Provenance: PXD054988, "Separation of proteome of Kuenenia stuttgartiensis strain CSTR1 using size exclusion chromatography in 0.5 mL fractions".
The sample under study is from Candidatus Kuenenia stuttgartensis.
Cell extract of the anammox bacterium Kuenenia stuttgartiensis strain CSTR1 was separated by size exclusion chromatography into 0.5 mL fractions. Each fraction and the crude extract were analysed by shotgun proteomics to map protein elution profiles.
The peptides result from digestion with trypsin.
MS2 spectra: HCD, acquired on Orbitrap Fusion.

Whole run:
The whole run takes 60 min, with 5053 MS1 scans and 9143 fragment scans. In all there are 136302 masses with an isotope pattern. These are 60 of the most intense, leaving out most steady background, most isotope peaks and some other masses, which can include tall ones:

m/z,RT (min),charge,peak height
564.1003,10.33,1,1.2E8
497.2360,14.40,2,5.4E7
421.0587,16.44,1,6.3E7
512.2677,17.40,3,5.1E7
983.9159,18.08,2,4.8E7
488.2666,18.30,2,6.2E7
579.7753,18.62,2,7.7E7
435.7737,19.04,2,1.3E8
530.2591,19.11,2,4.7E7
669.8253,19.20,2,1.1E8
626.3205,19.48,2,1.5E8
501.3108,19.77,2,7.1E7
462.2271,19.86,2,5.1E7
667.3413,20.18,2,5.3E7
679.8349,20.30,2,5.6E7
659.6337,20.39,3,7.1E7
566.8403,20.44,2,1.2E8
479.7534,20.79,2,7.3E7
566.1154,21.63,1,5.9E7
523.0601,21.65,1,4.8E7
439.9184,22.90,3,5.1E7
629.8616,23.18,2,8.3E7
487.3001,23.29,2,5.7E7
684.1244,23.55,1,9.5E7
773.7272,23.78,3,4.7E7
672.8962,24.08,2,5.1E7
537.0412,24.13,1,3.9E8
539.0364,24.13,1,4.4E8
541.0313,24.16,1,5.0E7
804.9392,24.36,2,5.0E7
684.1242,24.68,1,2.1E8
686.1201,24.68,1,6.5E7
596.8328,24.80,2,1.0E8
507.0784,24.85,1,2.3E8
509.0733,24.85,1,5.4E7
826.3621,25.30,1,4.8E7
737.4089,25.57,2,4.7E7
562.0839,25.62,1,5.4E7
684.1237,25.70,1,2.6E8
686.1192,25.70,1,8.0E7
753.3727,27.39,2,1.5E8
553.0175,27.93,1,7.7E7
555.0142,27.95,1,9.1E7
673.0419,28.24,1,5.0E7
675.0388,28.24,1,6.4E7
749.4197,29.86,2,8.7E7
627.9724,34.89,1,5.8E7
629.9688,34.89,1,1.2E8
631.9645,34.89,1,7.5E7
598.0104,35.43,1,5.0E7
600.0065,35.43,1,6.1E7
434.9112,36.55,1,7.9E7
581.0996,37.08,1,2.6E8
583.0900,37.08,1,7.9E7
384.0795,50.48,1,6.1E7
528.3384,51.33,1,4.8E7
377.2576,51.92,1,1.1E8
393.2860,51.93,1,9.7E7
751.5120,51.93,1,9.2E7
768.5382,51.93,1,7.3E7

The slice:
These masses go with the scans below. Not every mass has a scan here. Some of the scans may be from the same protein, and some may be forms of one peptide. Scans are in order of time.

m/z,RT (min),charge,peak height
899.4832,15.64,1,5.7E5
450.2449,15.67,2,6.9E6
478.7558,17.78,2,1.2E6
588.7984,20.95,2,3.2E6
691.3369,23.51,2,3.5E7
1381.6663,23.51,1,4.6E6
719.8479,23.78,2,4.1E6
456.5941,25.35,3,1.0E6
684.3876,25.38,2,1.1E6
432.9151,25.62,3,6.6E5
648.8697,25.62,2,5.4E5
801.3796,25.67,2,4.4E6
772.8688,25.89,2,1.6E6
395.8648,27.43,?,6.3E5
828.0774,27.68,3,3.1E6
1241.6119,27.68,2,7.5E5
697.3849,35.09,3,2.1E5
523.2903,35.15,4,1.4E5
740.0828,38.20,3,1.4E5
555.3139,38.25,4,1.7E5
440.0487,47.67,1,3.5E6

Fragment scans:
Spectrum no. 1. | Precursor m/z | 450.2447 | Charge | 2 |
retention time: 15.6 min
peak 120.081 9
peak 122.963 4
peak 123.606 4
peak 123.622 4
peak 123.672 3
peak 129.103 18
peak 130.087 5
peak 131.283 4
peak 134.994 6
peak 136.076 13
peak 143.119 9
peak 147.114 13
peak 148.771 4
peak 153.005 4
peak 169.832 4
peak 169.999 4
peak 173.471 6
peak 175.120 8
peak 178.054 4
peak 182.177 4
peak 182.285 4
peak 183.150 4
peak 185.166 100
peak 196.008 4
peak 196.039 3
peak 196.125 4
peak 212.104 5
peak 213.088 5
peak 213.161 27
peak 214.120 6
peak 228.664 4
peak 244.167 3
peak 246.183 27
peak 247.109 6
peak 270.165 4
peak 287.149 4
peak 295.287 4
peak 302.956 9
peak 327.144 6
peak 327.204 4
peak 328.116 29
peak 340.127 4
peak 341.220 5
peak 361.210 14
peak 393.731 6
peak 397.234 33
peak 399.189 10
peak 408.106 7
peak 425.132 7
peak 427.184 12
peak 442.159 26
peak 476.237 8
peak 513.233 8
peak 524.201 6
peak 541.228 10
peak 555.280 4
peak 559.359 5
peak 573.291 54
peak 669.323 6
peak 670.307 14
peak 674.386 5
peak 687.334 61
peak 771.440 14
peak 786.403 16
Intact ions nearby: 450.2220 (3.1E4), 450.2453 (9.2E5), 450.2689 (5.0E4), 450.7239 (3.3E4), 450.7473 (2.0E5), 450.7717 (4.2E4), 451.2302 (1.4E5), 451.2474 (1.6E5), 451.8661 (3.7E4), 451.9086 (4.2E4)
Putative IDs:
1. LVNPDDVK, 0.99
From: cysteine desulfurase (nifS_2, A0A2C9CFH5, Kuenenia stuttgartiensis)
Peaks accounted for:
mz,ion
129.10,y1-H2O
130.09,y1-NH3
147.11,y1
185.17,a2
212.10,NP internal
213.09,PD internal
213.16,b2
214.12,VN internal
246.18,y2
287.15,y5++
327.20,b3
328.12,PDD internal
361.21,y3
427.18,PDDV internal
442.16,NPDD internal
476.24,y4
555.28,y5-H2O
573.29,y5
669.32,y6-H2O
670.31,y6-NH3
687.33,y6
786.40,y7

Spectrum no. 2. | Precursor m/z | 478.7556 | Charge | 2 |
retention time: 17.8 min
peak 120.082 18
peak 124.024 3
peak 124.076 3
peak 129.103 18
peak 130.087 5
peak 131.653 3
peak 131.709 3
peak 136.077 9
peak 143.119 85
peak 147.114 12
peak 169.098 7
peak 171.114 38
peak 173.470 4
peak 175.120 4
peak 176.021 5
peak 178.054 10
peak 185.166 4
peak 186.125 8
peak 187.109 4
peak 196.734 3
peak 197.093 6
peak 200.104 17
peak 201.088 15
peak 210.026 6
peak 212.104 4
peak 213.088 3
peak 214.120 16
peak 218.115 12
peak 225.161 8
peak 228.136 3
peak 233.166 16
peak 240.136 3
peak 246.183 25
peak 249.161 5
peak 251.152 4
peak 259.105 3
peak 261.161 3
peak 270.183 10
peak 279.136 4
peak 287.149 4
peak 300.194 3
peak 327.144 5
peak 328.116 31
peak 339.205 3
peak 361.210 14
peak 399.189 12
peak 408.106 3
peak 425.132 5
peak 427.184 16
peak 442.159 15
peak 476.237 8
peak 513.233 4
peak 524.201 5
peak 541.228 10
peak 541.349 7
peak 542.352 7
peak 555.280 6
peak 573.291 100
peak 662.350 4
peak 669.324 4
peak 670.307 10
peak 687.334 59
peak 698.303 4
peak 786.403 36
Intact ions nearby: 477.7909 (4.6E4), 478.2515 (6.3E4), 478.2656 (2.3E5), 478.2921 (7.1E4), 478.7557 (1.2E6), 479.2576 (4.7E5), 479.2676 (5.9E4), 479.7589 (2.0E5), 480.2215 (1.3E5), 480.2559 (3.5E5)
Relative to scan 1, this peptide measures about 57.02 Da heavier. The peaks in common include that scan's y1, y2, y3, y4, y5, y5++, y6 and y7. Moved by the same mass: scan 1's b2 to 270.18 (b3 here).
Putative IDs:
1. GLVNPDDVK, 0.99
From: cysteine desulfurase (nifS_2, A0A2C9CFH5, Kuenenia stuttgartiensis)
Peaks accounted for:
mz,ion
129.10,y1-H2O
130.09,y1-NH3
143.12,a2
147.11,y1
171.11,b2
186.13,VN-CO internal
212.10,NP internal
213.09,PD internal
214.12,VN internal
246.18,y2
270.18,b3
287.15,y5++
328.12,PDD internal
361.21,y3
427.18,PDDV internal
442.16,NPDD internal
476.24,y4
555.28,y5-H2O
573.29,y5
669.32,y6-H2O
670.31,y6-NH3
687.33,y6
786.40,y7

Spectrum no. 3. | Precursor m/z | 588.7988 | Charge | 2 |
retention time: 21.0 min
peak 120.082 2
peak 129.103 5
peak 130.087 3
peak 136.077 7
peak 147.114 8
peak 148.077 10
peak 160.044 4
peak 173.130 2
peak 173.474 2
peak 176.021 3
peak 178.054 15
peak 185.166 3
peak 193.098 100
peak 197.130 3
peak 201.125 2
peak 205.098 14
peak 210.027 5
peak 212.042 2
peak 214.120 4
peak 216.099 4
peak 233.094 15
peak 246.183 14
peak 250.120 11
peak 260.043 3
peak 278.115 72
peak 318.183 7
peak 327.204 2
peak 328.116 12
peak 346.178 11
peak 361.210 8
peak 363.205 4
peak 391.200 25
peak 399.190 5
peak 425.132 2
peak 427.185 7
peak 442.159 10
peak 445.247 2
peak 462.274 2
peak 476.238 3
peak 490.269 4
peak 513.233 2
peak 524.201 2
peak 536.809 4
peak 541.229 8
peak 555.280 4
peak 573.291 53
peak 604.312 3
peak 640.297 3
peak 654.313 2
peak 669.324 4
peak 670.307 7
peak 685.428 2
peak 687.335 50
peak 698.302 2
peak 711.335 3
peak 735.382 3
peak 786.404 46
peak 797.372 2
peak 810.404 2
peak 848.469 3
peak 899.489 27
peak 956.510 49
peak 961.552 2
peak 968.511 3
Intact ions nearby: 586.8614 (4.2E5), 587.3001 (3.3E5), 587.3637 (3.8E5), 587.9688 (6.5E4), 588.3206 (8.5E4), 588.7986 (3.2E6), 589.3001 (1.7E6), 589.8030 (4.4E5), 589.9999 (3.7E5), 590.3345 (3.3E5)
Compared with scan 2, the neutral mass is about 220.09 Da heavier. The peaks in common include scan 2's y1, y2, y3, y4, y5, y6 and y7. Shifted by that mass: that scan's b2 to 391.20 (b3 here), b3 to 490.27 (b4 here).
Putative IDs:
1. [Carbamidomethyl]-YGLVNPDDVK, 0.85
From: cysteine desulfurase (nifS_2, A0A2C9CFH5, Kuenenia stuttgartiensis)
Peaks accounted for:
mz,ion
129.10,y1-H2O
130.09,y1-NH3
136.08,immonium Y
147.11,y1
193.10,a1
214.12,VN internal
246.18,y2
250.12,a2
278.12,b2
327.20,LVN internal
328.12,PDD internal
361.21,y3
363.21,a3
391.20,b3
427.19,PDDV internal
442.16,NPDD internal
462.27,a4
476.24,y4
490.27,b4
555.28,y5-H2O
573.29,y5
604.31,b5
669.32,y6-H2O
670.31,y6-NH3
687.34,y6
786.40,y7
899.49,y8
956.51,y9

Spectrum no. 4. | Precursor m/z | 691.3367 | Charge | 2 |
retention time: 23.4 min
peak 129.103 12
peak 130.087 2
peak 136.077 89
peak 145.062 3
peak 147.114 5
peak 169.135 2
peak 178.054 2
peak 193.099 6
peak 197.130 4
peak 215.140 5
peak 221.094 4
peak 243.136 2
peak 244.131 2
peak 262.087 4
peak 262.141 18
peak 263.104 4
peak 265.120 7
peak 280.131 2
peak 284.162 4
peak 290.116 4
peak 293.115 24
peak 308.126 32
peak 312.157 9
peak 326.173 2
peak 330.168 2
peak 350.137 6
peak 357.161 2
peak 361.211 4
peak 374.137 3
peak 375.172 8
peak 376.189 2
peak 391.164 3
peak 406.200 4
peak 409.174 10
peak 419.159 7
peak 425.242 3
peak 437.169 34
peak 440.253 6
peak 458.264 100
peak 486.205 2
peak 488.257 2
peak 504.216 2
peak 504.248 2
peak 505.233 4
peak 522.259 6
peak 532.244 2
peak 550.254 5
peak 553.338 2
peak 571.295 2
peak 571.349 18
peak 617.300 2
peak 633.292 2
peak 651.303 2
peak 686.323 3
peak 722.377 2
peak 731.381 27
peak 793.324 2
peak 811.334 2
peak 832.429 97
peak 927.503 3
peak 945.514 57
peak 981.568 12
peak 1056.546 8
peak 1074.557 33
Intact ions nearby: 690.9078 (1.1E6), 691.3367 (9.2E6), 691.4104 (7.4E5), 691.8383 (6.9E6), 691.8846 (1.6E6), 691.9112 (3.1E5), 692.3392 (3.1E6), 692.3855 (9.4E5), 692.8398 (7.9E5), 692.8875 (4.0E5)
Putative IDs:
1. SGYEITC[Carbamidomethyl]LPVDK, 0.99
From: cysteine desulfurase (nifS_2, A0A2C9CFH5, Kuenenia stuttgartiensis)
Peaks accounted for:
mz,ion
129.10,y1-H2O
130.09,y1-NH3
136.08,immonium Y
145.06,b2
147.11,y1
169.14,PV-CO internal
193.10,GY-CO internal
197.13,PV internal
215.14,IT internal
221.09,GY internal
243.14,EI internal
244.13,y2-H2O
262.09,TC[Carbamidomethyl] internal
262.14,y2
265.12,YE-CO internal
280.13,a3
290.12,b3-H2O
293.12,YE internal
308.13,b3
312.16,PVD internal
350.14,GYE internal
357.16,ITC[Carbamidomethyl]-H2O internal
361.21,y3
375.17,ITC[Carbamidomethyl] internal
406.20,YEI internal
409.17,a4
419.16,b4-H2O
425.24,LPVD internal
437.17,b4
440.25,y4-H2O
458.26,y4
488.26,ITC[Carbamidomethyl]L internal
504.22,EITC[Carbamidomethyl] internal
522.26,a5
532.24,b5-H2O
550.25,b5
553.34,y5-H2O
571.35,y5
633.29,b6-H2O
651.30,b6
731.38,y6
793.32,b7-H2O
811.33,b7
832.43,y7
927.50,y8-H2O
945.51,y8
1056.55,y9-H2O
1074.56,y9

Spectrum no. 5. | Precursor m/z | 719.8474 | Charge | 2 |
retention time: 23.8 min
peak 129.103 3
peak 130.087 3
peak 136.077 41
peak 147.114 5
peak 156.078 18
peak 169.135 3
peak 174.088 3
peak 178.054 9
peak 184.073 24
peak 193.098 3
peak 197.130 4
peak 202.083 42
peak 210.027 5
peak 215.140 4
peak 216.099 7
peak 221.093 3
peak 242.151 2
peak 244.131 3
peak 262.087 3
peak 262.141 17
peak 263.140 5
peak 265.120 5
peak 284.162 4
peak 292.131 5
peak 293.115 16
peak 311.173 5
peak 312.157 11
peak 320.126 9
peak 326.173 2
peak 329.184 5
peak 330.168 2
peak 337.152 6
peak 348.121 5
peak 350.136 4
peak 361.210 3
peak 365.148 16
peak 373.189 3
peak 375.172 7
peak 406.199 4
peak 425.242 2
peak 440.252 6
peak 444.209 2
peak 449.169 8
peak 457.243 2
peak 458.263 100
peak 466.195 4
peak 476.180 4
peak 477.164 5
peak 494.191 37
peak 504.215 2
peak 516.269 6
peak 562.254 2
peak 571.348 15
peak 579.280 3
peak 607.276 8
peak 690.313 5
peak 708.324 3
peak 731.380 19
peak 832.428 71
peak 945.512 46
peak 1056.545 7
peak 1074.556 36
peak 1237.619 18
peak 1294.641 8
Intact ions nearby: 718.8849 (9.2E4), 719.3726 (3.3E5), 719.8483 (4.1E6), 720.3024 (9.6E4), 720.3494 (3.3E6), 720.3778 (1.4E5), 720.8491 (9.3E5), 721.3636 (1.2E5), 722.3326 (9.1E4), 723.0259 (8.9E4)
Relative to scan 4, this peptide measures about 57.02 Da heavier. Recurring here: that scan's y2, y3, y4, y5, y6, y7, y8 and y9. Shifted by that mass: that scan's b2 to 202.08, b3 to 365.15, b4 to 494.19, b5 to 607.28, b6 to 708.32.
Putative IDs:
1. [Carbamidomethyl]-SGYEITC[Carbamidomethyl]LPVDK, 0.85
From: cysteine desulfurase (nifS_2, A0A2C9CFH5, Kuenenia stuttgartiensis)
Peaks accounted for:
mz,ion
129.10,y1-H2O
130.09,y1-NH3
136.08,immonium Y
147.11,y1
169.14,PV-CO internal
174.09,a2
184.07,b2-H2O
193.10,GY-CO internal
197.13,PV internal
202.08,b2
215.14,IT internal
221.09,GY internal
244.13,y2-H2O
262.09,TC[Carbamidomethyl] internal
262.14,y2
265.12,YE-CO internal
293.12,YE internal
312.16,PVD internal
337.15,a3
350.14,GYE internal
361.21,y3
365.15,b3
375.17,ITC[Carbamidomethyl] internal
406.20,YEI internal
425.24,LPVD internal
440.25,y4-H2O
458.26,y4
466.20,a4
476.18,b4-H2O
494.19,b4
504.22,EITC[Carbamidomethyl] internal
571.35,y5
579.28,a5
607.28,b5
690.31,b6-H2O
708.32,b6
731.38,y6
832.43,y7
945.51,y8
1056.55,y9-H2O
1074.56,y9
1237.62,y10
1294.64,y11

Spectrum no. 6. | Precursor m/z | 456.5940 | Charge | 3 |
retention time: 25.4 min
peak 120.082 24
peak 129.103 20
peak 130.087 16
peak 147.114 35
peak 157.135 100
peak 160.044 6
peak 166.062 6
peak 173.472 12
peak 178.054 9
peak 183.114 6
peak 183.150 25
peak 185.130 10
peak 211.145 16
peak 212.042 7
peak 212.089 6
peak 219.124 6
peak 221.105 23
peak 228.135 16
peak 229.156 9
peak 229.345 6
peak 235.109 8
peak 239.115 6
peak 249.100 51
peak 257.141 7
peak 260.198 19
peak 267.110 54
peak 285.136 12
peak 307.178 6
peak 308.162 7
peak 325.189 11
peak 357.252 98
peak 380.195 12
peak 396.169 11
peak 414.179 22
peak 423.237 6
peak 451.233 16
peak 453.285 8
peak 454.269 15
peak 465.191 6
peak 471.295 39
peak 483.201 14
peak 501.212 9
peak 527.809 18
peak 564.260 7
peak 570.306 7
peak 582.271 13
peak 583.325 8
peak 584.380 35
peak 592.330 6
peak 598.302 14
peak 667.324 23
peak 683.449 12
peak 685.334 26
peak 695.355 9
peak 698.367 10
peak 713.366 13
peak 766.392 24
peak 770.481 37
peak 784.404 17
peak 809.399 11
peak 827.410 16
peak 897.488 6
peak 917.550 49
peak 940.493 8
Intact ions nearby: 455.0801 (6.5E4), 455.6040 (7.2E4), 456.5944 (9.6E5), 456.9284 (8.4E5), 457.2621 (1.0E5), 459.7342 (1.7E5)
Putative IDs:
1. AIEHFSVLNPLK, 0.99
From: cysteine desulfurase (nifS_2, A0A2C9CFH5, Kuenenia stuttgartiensis)
Peaks accounted for:
mz,ion
120.08,immonium F
129.10,y1-H2O
130.09,y1-NH3
147.11,y1
157.14,a2
183.15,PL-CO internal
185.13,b2
211.15,PL internal
228.14,LN internal
235.11,FS internal
239.12,EH-CO internal
249.10,EH-H2O internal
257.14,HF-CO internal
260.20,y2
267.11,EH internal
285.14,HF internal
325.19,LNP internal
357.25,y3
380.20,IEH internal
396.17,EHF-H2O internal
414.18,EHF internal
423.24,a4
451.23,b4
453.29,y4-H2O
454.27,y4-NH3
471.30,y4
501.21,EHFS internal
527.81,y9++
570.31,a5
583.33,y10-H2O++
584.38,y5
592.33,y10++
598.30,b5
667.32,b6-H2O
683.45,y6
685.33,b6
766.39,b7-H2O
770.48,y7
784.40,b7
897.49,b8
917.55,y8

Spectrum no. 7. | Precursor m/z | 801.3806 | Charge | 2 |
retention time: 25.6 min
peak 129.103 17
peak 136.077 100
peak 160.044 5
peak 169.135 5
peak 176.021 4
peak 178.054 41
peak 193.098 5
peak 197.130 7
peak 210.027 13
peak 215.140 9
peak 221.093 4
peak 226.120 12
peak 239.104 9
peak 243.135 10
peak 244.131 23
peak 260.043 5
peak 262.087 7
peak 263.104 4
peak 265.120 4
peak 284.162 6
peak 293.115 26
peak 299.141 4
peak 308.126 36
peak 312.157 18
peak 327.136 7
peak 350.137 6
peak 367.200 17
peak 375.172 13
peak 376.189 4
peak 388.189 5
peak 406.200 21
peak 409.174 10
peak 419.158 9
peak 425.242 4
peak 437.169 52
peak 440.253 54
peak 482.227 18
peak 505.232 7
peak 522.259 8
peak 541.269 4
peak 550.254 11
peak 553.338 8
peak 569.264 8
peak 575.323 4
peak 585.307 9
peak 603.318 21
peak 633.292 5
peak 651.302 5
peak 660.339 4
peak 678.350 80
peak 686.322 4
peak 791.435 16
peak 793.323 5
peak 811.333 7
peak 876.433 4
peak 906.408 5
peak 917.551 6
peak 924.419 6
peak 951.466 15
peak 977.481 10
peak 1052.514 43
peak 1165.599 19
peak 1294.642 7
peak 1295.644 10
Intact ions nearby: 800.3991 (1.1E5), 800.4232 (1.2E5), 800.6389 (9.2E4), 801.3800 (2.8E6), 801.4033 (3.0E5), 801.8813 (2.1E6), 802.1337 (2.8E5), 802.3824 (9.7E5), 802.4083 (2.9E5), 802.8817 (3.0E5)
Compared with scan 4, this peptide measures about 220.09 Da heavier. Recurring here: scan 4's b3, b4, b5, b6 and b7. Moved by the same mass: that scan's y1 to 367.20 (y3 here), y2 to 482.23 (y4 here), y4 to 678.35 (y6 here), y5 to 791.44 (y7 here), y6 to 951.47 (y8 here).
Putative IDs:
1. SGYEITC[Carbamidomethyl]LPVDKYG, 0.99
From: cysteine desulfurase (nifS_2, A0A2C9CFH5, Kuenenia stuttgartiensis)
Peaks accounted for:
mz,ion
136.08,immonium Y
169.14,PV-CO internal
197.13,PV internal
215.14,IT internal
221.09,y2-H2O
239.10,y2
243.14,EI internal
244.13,DK internal
262.09,TC[Carbamidomethyl] internal
265.12,YE-CO internal
293.12,YE internal
308.13,b3
312.16,PVD internal
350.14,GYE internal
367.20,y3
375.17,ITC[Carbamidomethyl] internal
388.19,YEI-H2O internal
406.20,YEI internal
409.17,a4
419.16,b4-H2O
425.24,LPVD internal
437.17,b4
440.25,PVDK internal
482.23,y4
522.26,a5
550.25,b5
603.32,PVDKY internal
633.29,b6-H2O
651.30,b6
660.34,y6-H2O
678.35,y6
791.44,y7
793.32,b7-H2O
811.33,b7
906.41,b8-H2O
924.42,b8
951.47,y8
1052.51,y9
1165.60,y10
1294.64,y11
1295.64,y11 iso1

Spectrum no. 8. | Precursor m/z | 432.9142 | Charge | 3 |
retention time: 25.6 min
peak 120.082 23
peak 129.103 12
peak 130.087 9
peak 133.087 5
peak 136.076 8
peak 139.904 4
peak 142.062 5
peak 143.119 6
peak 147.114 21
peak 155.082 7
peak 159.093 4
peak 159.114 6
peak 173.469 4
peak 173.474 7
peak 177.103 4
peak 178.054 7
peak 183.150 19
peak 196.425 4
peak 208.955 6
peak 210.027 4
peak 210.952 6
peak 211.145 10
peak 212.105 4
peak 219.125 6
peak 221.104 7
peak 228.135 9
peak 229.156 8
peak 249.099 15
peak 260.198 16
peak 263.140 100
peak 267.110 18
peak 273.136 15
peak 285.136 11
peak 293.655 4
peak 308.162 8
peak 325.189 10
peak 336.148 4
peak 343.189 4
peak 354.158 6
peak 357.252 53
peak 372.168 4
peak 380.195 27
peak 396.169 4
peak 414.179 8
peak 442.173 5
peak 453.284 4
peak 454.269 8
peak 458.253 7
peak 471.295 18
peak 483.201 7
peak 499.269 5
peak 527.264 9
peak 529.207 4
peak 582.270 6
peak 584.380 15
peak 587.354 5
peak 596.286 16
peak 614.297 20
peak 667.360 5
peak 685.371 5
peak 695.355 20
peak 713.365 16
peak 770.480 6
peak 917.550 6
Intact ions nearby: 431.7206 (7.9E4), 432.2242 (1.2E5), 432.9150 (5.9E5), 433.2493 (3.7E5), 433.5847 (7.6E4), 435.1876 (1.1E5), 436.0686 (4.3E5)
Compared with scan 6, this peptide measures about 71.04 Da lighter. Shared peaks include scan 6's y1, y2, y3, y4, y5, y7 and y8. Shifted by that mass: that scan's b4 to 380.20 (b3 here), b5 to 527.26 (b4 here), b6 to 614.30 (b5 here), b7 to 713.37 (b6 here).
Putative IDs:
1. IEHFSVLNPLK, 0.99
From: cysteine desulfurase (nifS_2, A0A2C9CFH5, Kuenenia stuttgartiensis)
Peaks accounted for:
mz,ion
120.08,immonium F
129.10,y1-H2O
130.09,y1-NH3
147.11,y1
260.20,y2
325.19,LNP internal
354.16,HFS-H2O internal
357.25,y3
372.17,HFS internal
380.20,b3
396.17,EHF-H2O internal
414.18,EHF internal
453.28,y4-H2O
454.27,y4-NH3
471.30,y4
499.27,a4
527.26,b4
584.38,y5
596.29,b5-H2O
614.30,b5
685.37,a6
695.36,b6-H2O
713.37,b6
770.48,y7
917.55,y8

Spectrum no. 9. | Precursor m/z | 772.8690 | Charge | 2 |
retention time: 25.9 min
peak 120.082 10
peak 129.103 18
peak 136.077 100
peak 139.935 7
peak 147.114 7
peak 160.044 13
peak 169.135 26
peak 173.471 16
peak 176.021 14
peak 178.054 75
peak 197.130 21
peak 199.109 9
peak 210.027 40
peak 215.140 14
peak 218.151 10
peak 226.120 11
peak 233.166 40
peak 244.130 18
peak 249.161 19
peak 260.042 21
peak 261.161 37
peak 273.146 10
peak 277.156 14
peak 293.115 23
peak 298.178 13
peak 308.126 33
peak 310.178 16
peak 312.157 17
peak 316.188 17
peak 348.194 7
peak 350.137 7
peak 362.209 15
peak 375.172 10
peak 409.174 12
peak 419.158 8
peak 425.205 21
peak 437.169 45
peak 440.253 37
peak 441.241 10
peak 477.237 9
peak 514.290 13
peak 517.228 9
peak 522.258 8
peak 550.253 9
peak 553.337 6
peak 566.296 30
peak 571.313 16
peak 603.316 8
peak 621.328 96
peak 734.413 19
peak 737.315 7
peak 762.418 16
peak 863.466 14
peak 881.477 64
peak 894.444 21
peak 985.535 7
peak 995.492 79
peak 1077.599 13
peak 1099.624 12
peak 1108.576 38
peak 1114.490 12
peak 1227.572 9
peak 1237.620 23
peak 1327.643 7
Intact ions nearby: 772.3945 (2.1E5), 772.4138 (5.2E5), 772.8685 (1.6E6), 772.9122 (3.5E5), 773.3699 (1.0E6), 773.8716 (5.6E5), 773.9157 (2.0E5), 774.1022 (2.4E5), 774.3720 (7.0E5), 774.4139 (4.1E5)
Relative to scan 7, the neutral mass is about 57.02 Da lighter. Recurring here: that scan's b3, b4 and b5. Shifted by that mass: that scan's y3 to 310.18 (y2 here), y4 to 425.21 (y3 here), y6 to 621.33 (y5 here), y7 to 734.41 (y6 here), y8 to 894.44 (y7 here).
Putative IDs:
1. SGYEITC[Carbamidomethyl]LPVDKY, 0.99
From: cysteine desulfurase (nifS_2, A0A2C9CFH5, Kuenenia stuttgartiensis)
Peaks accounted for:
mz,ion
136.08,immonium Y
308.13,b3
310.18,y2
312.16,PVD internal
350.14,GYE internal
375.17,ITC[Carbamidomethyl] internal
409.17,a4
419.16,b4-H2O
425.21,y3
437.17,b4
440.25,PVDK internal
522.26,a5
550.25,b5
603.32,y5-H2O
621.33,y5
734.41,y6
894.44,y7
995.49,y8
1108.58,y9
1237.62,y10

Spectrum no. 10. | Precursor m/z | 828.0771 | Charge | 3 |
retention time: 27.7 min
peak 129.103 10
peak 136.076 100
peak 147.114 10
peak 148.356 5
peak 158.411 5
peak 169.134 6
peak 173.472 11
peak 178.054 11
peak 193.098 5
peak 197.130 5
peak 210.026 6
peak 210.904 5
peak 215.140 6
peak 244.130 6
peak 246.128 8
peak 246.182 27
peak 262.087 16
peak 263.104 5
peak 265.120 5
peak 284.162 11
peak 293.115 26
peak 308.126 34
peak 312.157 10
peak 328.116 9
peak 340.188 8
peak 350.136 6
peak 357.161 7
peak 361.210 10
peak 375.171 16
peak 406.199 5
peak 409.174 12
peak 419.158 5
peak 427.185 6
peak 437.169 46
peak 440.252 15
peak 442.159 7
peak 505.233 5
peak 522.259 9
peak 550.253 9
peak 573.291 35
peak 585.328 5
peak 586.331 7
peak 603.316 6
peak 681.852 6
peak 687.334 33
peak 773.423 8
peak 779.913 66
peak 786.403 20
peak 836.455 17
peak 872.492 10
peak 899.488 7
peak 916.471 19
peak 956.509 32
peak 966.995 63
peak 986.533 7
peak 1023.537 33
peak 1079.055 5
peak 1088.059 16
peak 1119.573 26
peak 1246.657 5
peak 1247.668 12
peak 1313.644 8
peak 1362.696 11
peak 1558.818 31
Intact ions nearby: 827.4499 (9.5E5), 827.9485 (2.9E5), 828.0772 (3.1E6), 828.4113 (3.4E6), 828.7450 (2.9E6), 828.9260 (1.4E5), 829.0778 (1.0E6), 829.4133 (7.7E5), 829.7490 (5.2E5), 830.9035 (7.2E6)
Against scan 7, this peptide measures about 880.46 Da heavier. The peaks in common include scan 7's b3, b4 and b5. Moved by the same mass: scan 7's y2 to 1119.57 (y10 here), y3 to 1247.67 (y11 here), y4 to 1362.70 (y12 here), y6 to 1558.82 (y14 here).
Putative IDs:
1. SGYEITC[Carbamidomethyl]LPVDKYGLVNPDDVK, 0.99
From: cysteine desulfurase (nifS_2, A0A2C9CFH5, Kuenenia stuttgartiensis)
Peaks accounted for:
mz,ion
129.10,y1-H2O
136.08,immonium Y
147.11,y1
169.13,PV-CO internal
197.13,PV internal
215.14,IT internal
244.13,DK internal
246.18,y2
262.09,TC[Carbamidomethyl] internal
265.12,YE-CO internal
293.12,YE internal
308.13,b3
312.16,PVD internal
328.12,PDD internal
350.14,GYE internal
357.16,ITC[Carbamidomethyl]-H2O internal
361.21,y3
375.17,ITC[Carbamidomethyl] internal
406.20,YEI internal
409.17,a4
419.16,b4-H2O
427.19,PDDV internal
437.17,b4
440.25,PVDK internal
442.16,NPDD internal
522.26,a5
550.25,b5
573.29,y5
603.32,PVDKY internal
681.85,y12++
687.33,y6
779.91,y14++
786.40,y7
836.46,y15++
899.49,y8
916.47,y16++
956.51,y9
967.00,y17++
1023.54,y18++
1079.06,y19-H2O++
1088.06,y19++
1119.57,y10
1247.67,y11
1362.70,y12
1558.82,y14

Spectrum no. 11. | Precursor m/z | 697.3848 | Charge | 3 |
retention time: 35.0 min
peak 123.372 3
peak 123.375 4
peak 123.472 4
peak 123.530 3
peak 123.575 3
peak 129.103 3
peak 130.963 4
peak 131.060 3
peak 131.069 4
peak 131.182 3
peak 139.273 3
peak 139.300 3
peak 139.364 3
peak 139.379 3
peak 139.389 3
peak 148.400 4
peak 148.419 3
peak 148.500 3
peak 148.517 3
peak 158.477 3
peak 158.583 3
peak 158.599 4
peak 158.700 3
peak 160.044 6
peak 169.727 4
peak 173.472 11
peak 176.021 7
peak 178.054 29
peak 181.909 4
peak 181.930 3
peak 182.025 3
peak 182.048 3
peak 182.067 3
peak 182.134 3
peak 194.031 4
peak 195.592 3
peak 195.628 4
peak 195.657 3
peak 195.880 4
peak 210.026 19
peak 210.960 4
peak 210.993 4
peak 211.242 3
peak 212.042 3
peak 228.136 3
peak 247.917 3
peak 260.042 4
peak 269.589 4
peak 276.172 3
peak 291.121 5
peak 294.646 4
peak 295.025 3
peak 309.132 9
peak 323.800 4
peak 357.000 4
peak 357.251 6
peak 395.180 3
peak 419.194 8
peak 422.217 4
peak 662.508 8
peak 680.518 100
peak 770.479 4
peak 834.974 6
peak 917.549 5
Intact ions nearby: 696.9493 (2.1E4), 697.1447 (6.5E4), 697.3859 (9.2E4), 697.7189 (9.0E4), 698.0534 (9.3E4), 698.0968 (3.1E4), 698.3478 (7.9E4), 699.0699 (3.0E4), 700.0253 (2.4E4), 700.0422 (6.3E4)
Against scan 6, this peptide measures about 722.37 Da heavier. The peaks in common include scan 6's y3, y7 and y8.
Putative IDs:
1. GNHIITSAIEHFSVLNPLK, 0.90
From: cysteine desulfurase (nifS_2, A0A2C9CFH5, Kuenenia stuttgartiensis)
Peaks accounted for:
mz,ion
129.10,y1-H2O
291.12,b3-H2O
309.13,b3
357.25,y3
422.22,b4
770.48,y7
834.97,y15++
917.55,y8

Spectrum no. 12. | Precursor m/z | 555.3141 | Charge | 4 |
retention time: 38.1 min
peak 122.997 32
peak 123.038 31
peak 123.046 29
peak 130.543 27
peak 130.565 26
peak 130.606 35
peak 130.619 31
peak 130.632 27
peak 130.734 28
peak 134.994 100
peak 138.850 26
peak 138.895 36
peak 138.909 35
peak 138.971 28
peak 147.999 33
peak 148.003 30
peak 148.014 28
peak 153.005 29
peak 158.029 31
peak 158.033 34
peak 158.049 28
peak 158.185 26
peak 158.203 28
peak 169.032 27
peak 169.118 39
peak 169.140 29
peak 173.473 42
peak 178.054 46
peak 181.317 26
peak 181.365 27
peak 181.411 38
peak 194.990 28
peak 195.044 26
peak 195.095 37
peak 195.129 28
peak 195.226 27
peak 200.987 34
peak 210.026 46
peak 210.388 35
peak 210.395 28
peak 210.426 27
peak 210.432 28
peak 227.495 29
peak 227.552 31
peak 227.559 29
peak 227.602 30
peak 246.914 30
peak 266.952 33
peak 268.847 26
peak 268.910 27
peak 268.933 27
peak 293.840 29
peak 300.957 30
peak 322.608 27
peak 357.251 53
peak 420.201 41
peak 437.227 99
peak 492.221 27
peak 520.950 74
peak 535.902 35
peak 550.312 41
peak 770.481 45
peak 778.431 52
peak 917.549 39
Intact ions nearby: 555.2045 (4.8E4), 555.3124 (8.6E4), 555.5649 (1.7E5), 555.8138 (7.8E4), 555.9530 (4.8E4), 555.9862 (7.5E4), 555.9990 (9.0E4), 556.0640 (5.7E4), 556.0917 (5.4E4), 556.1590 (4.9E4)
Against scan 11, this peptide measures about 128.09 Da heavier. Shared peaks include scan 11's y3, y7 and y8. Shifted by that mass: that scan's b3 to 437.23 (b4 here), b4 to 550.31 (b5 here).
Putative IDs:
1. KGNHIITSAIEHFSVLNPLK, 0.90
From: cysteine desulfurase (nifS_2, A0A2C9CFH5, Kuenenia stuttgartiensis)
Peaks accounted for:
mz,ion
357.25,y3
420.20,b4-NH3
437.23,b4
550.31,b5
770.48,y7
778.43,y14++
917.55,y8

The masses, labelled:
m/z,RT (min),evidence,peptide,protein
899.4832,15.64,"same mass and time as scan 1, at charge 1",LVNPDDVK,cysteine desulfurase (A0A2C9CFH5)
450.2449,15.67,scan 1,LVNPDDVK,cysteine desulfurase (A0A2C9CFH5)
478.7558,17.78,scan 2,GLVNPDDVK,cysteine desulfurase (A0A2C9CFH5)
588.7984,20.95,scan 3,[Carbamidomethyl]-YGLVNPDDVK,cysteine desulfurase (A0A2C9CFH5)
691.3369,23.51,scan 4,SGYEITC[Carbamidomethyl]LPVDK,cysteine desulfurase (A0A2C9CFH5)
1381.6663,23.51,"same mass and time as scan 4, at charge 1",SGYEITC[Carbamidomethyl]LPVDK,cysteine desulfurase (A0A2C9CFH5)
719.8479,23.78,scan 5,[Carbamidomethyl]-SGYEITC[Carbamidomethyl]LPVDK,cysteine desulfurase (A0A2C9CFH5)
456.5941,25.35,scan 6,AIEHFSVLNPLK,cysteine desulfurase (A0A2C9CFH5)
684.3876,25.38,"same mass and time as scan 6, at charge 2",AIEHFSVLNPLK,cysteine desulfurase (A0A2C9CFH5)
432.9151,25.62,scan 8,IEHFSVLNPLK,cysteine desulfurase (A0A2C9CFH5)
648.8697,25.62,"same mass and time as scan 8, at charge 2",IEHFSVLNPLK,cysteine desulfurase (A0A2C9CFH5)
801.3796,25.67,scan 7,SGYEITC[Carbamidomethyl]LPVDKYG,cysteine desulfurase (A0A2C9CFH5)
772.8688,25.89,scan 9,SGYEITC[Carbamidomethyl]LPVDKY,cysteine desulfurase (A0A2C9CFH5)
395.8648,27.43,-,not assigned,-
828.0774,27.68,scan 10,SGYEITC[Carbamidomethyl]LPVDKYGLVNPDDVK,cysteine desulfurase (A0A2C9CFH5)
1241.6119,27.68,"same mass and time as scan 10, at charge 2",SGYEITC[Carbamidomethyl]LPVDKYGLVNPDDVK,cysteine desulfurase (A0A2C9CFH5)
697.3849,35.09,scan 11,GNHIITSAIEHFSVLNPLK,cysteine desulfurase (A0A2C9CFH5)
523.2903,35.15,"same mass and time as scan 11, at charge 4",GNHIITSAIEHFSVLNPLK,cysteine desulfurase (A0A2C9CFH5)
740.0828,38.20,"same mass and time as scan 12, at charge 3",KGNHIITSAIEHFSVLNPLK,cysteine desulfurase (A0A2C9CFH5)
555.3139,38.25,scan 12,KGNHIITSAIEHFSVLNPLK,cysteine desulfurase (A0A2C9CFH5)
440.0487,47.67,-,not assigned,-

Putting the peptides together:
- Scans 1, 2, 3, 4, 5, 6, 7, 8, 9, 10, 11 and 12: 11 peptides of cysteine desulfurase (nifS_2, A0A2C9CFH5, Kuenenia stuttgartiensis). These scans cover residues 89-108 and 113-134 of its 387 residues.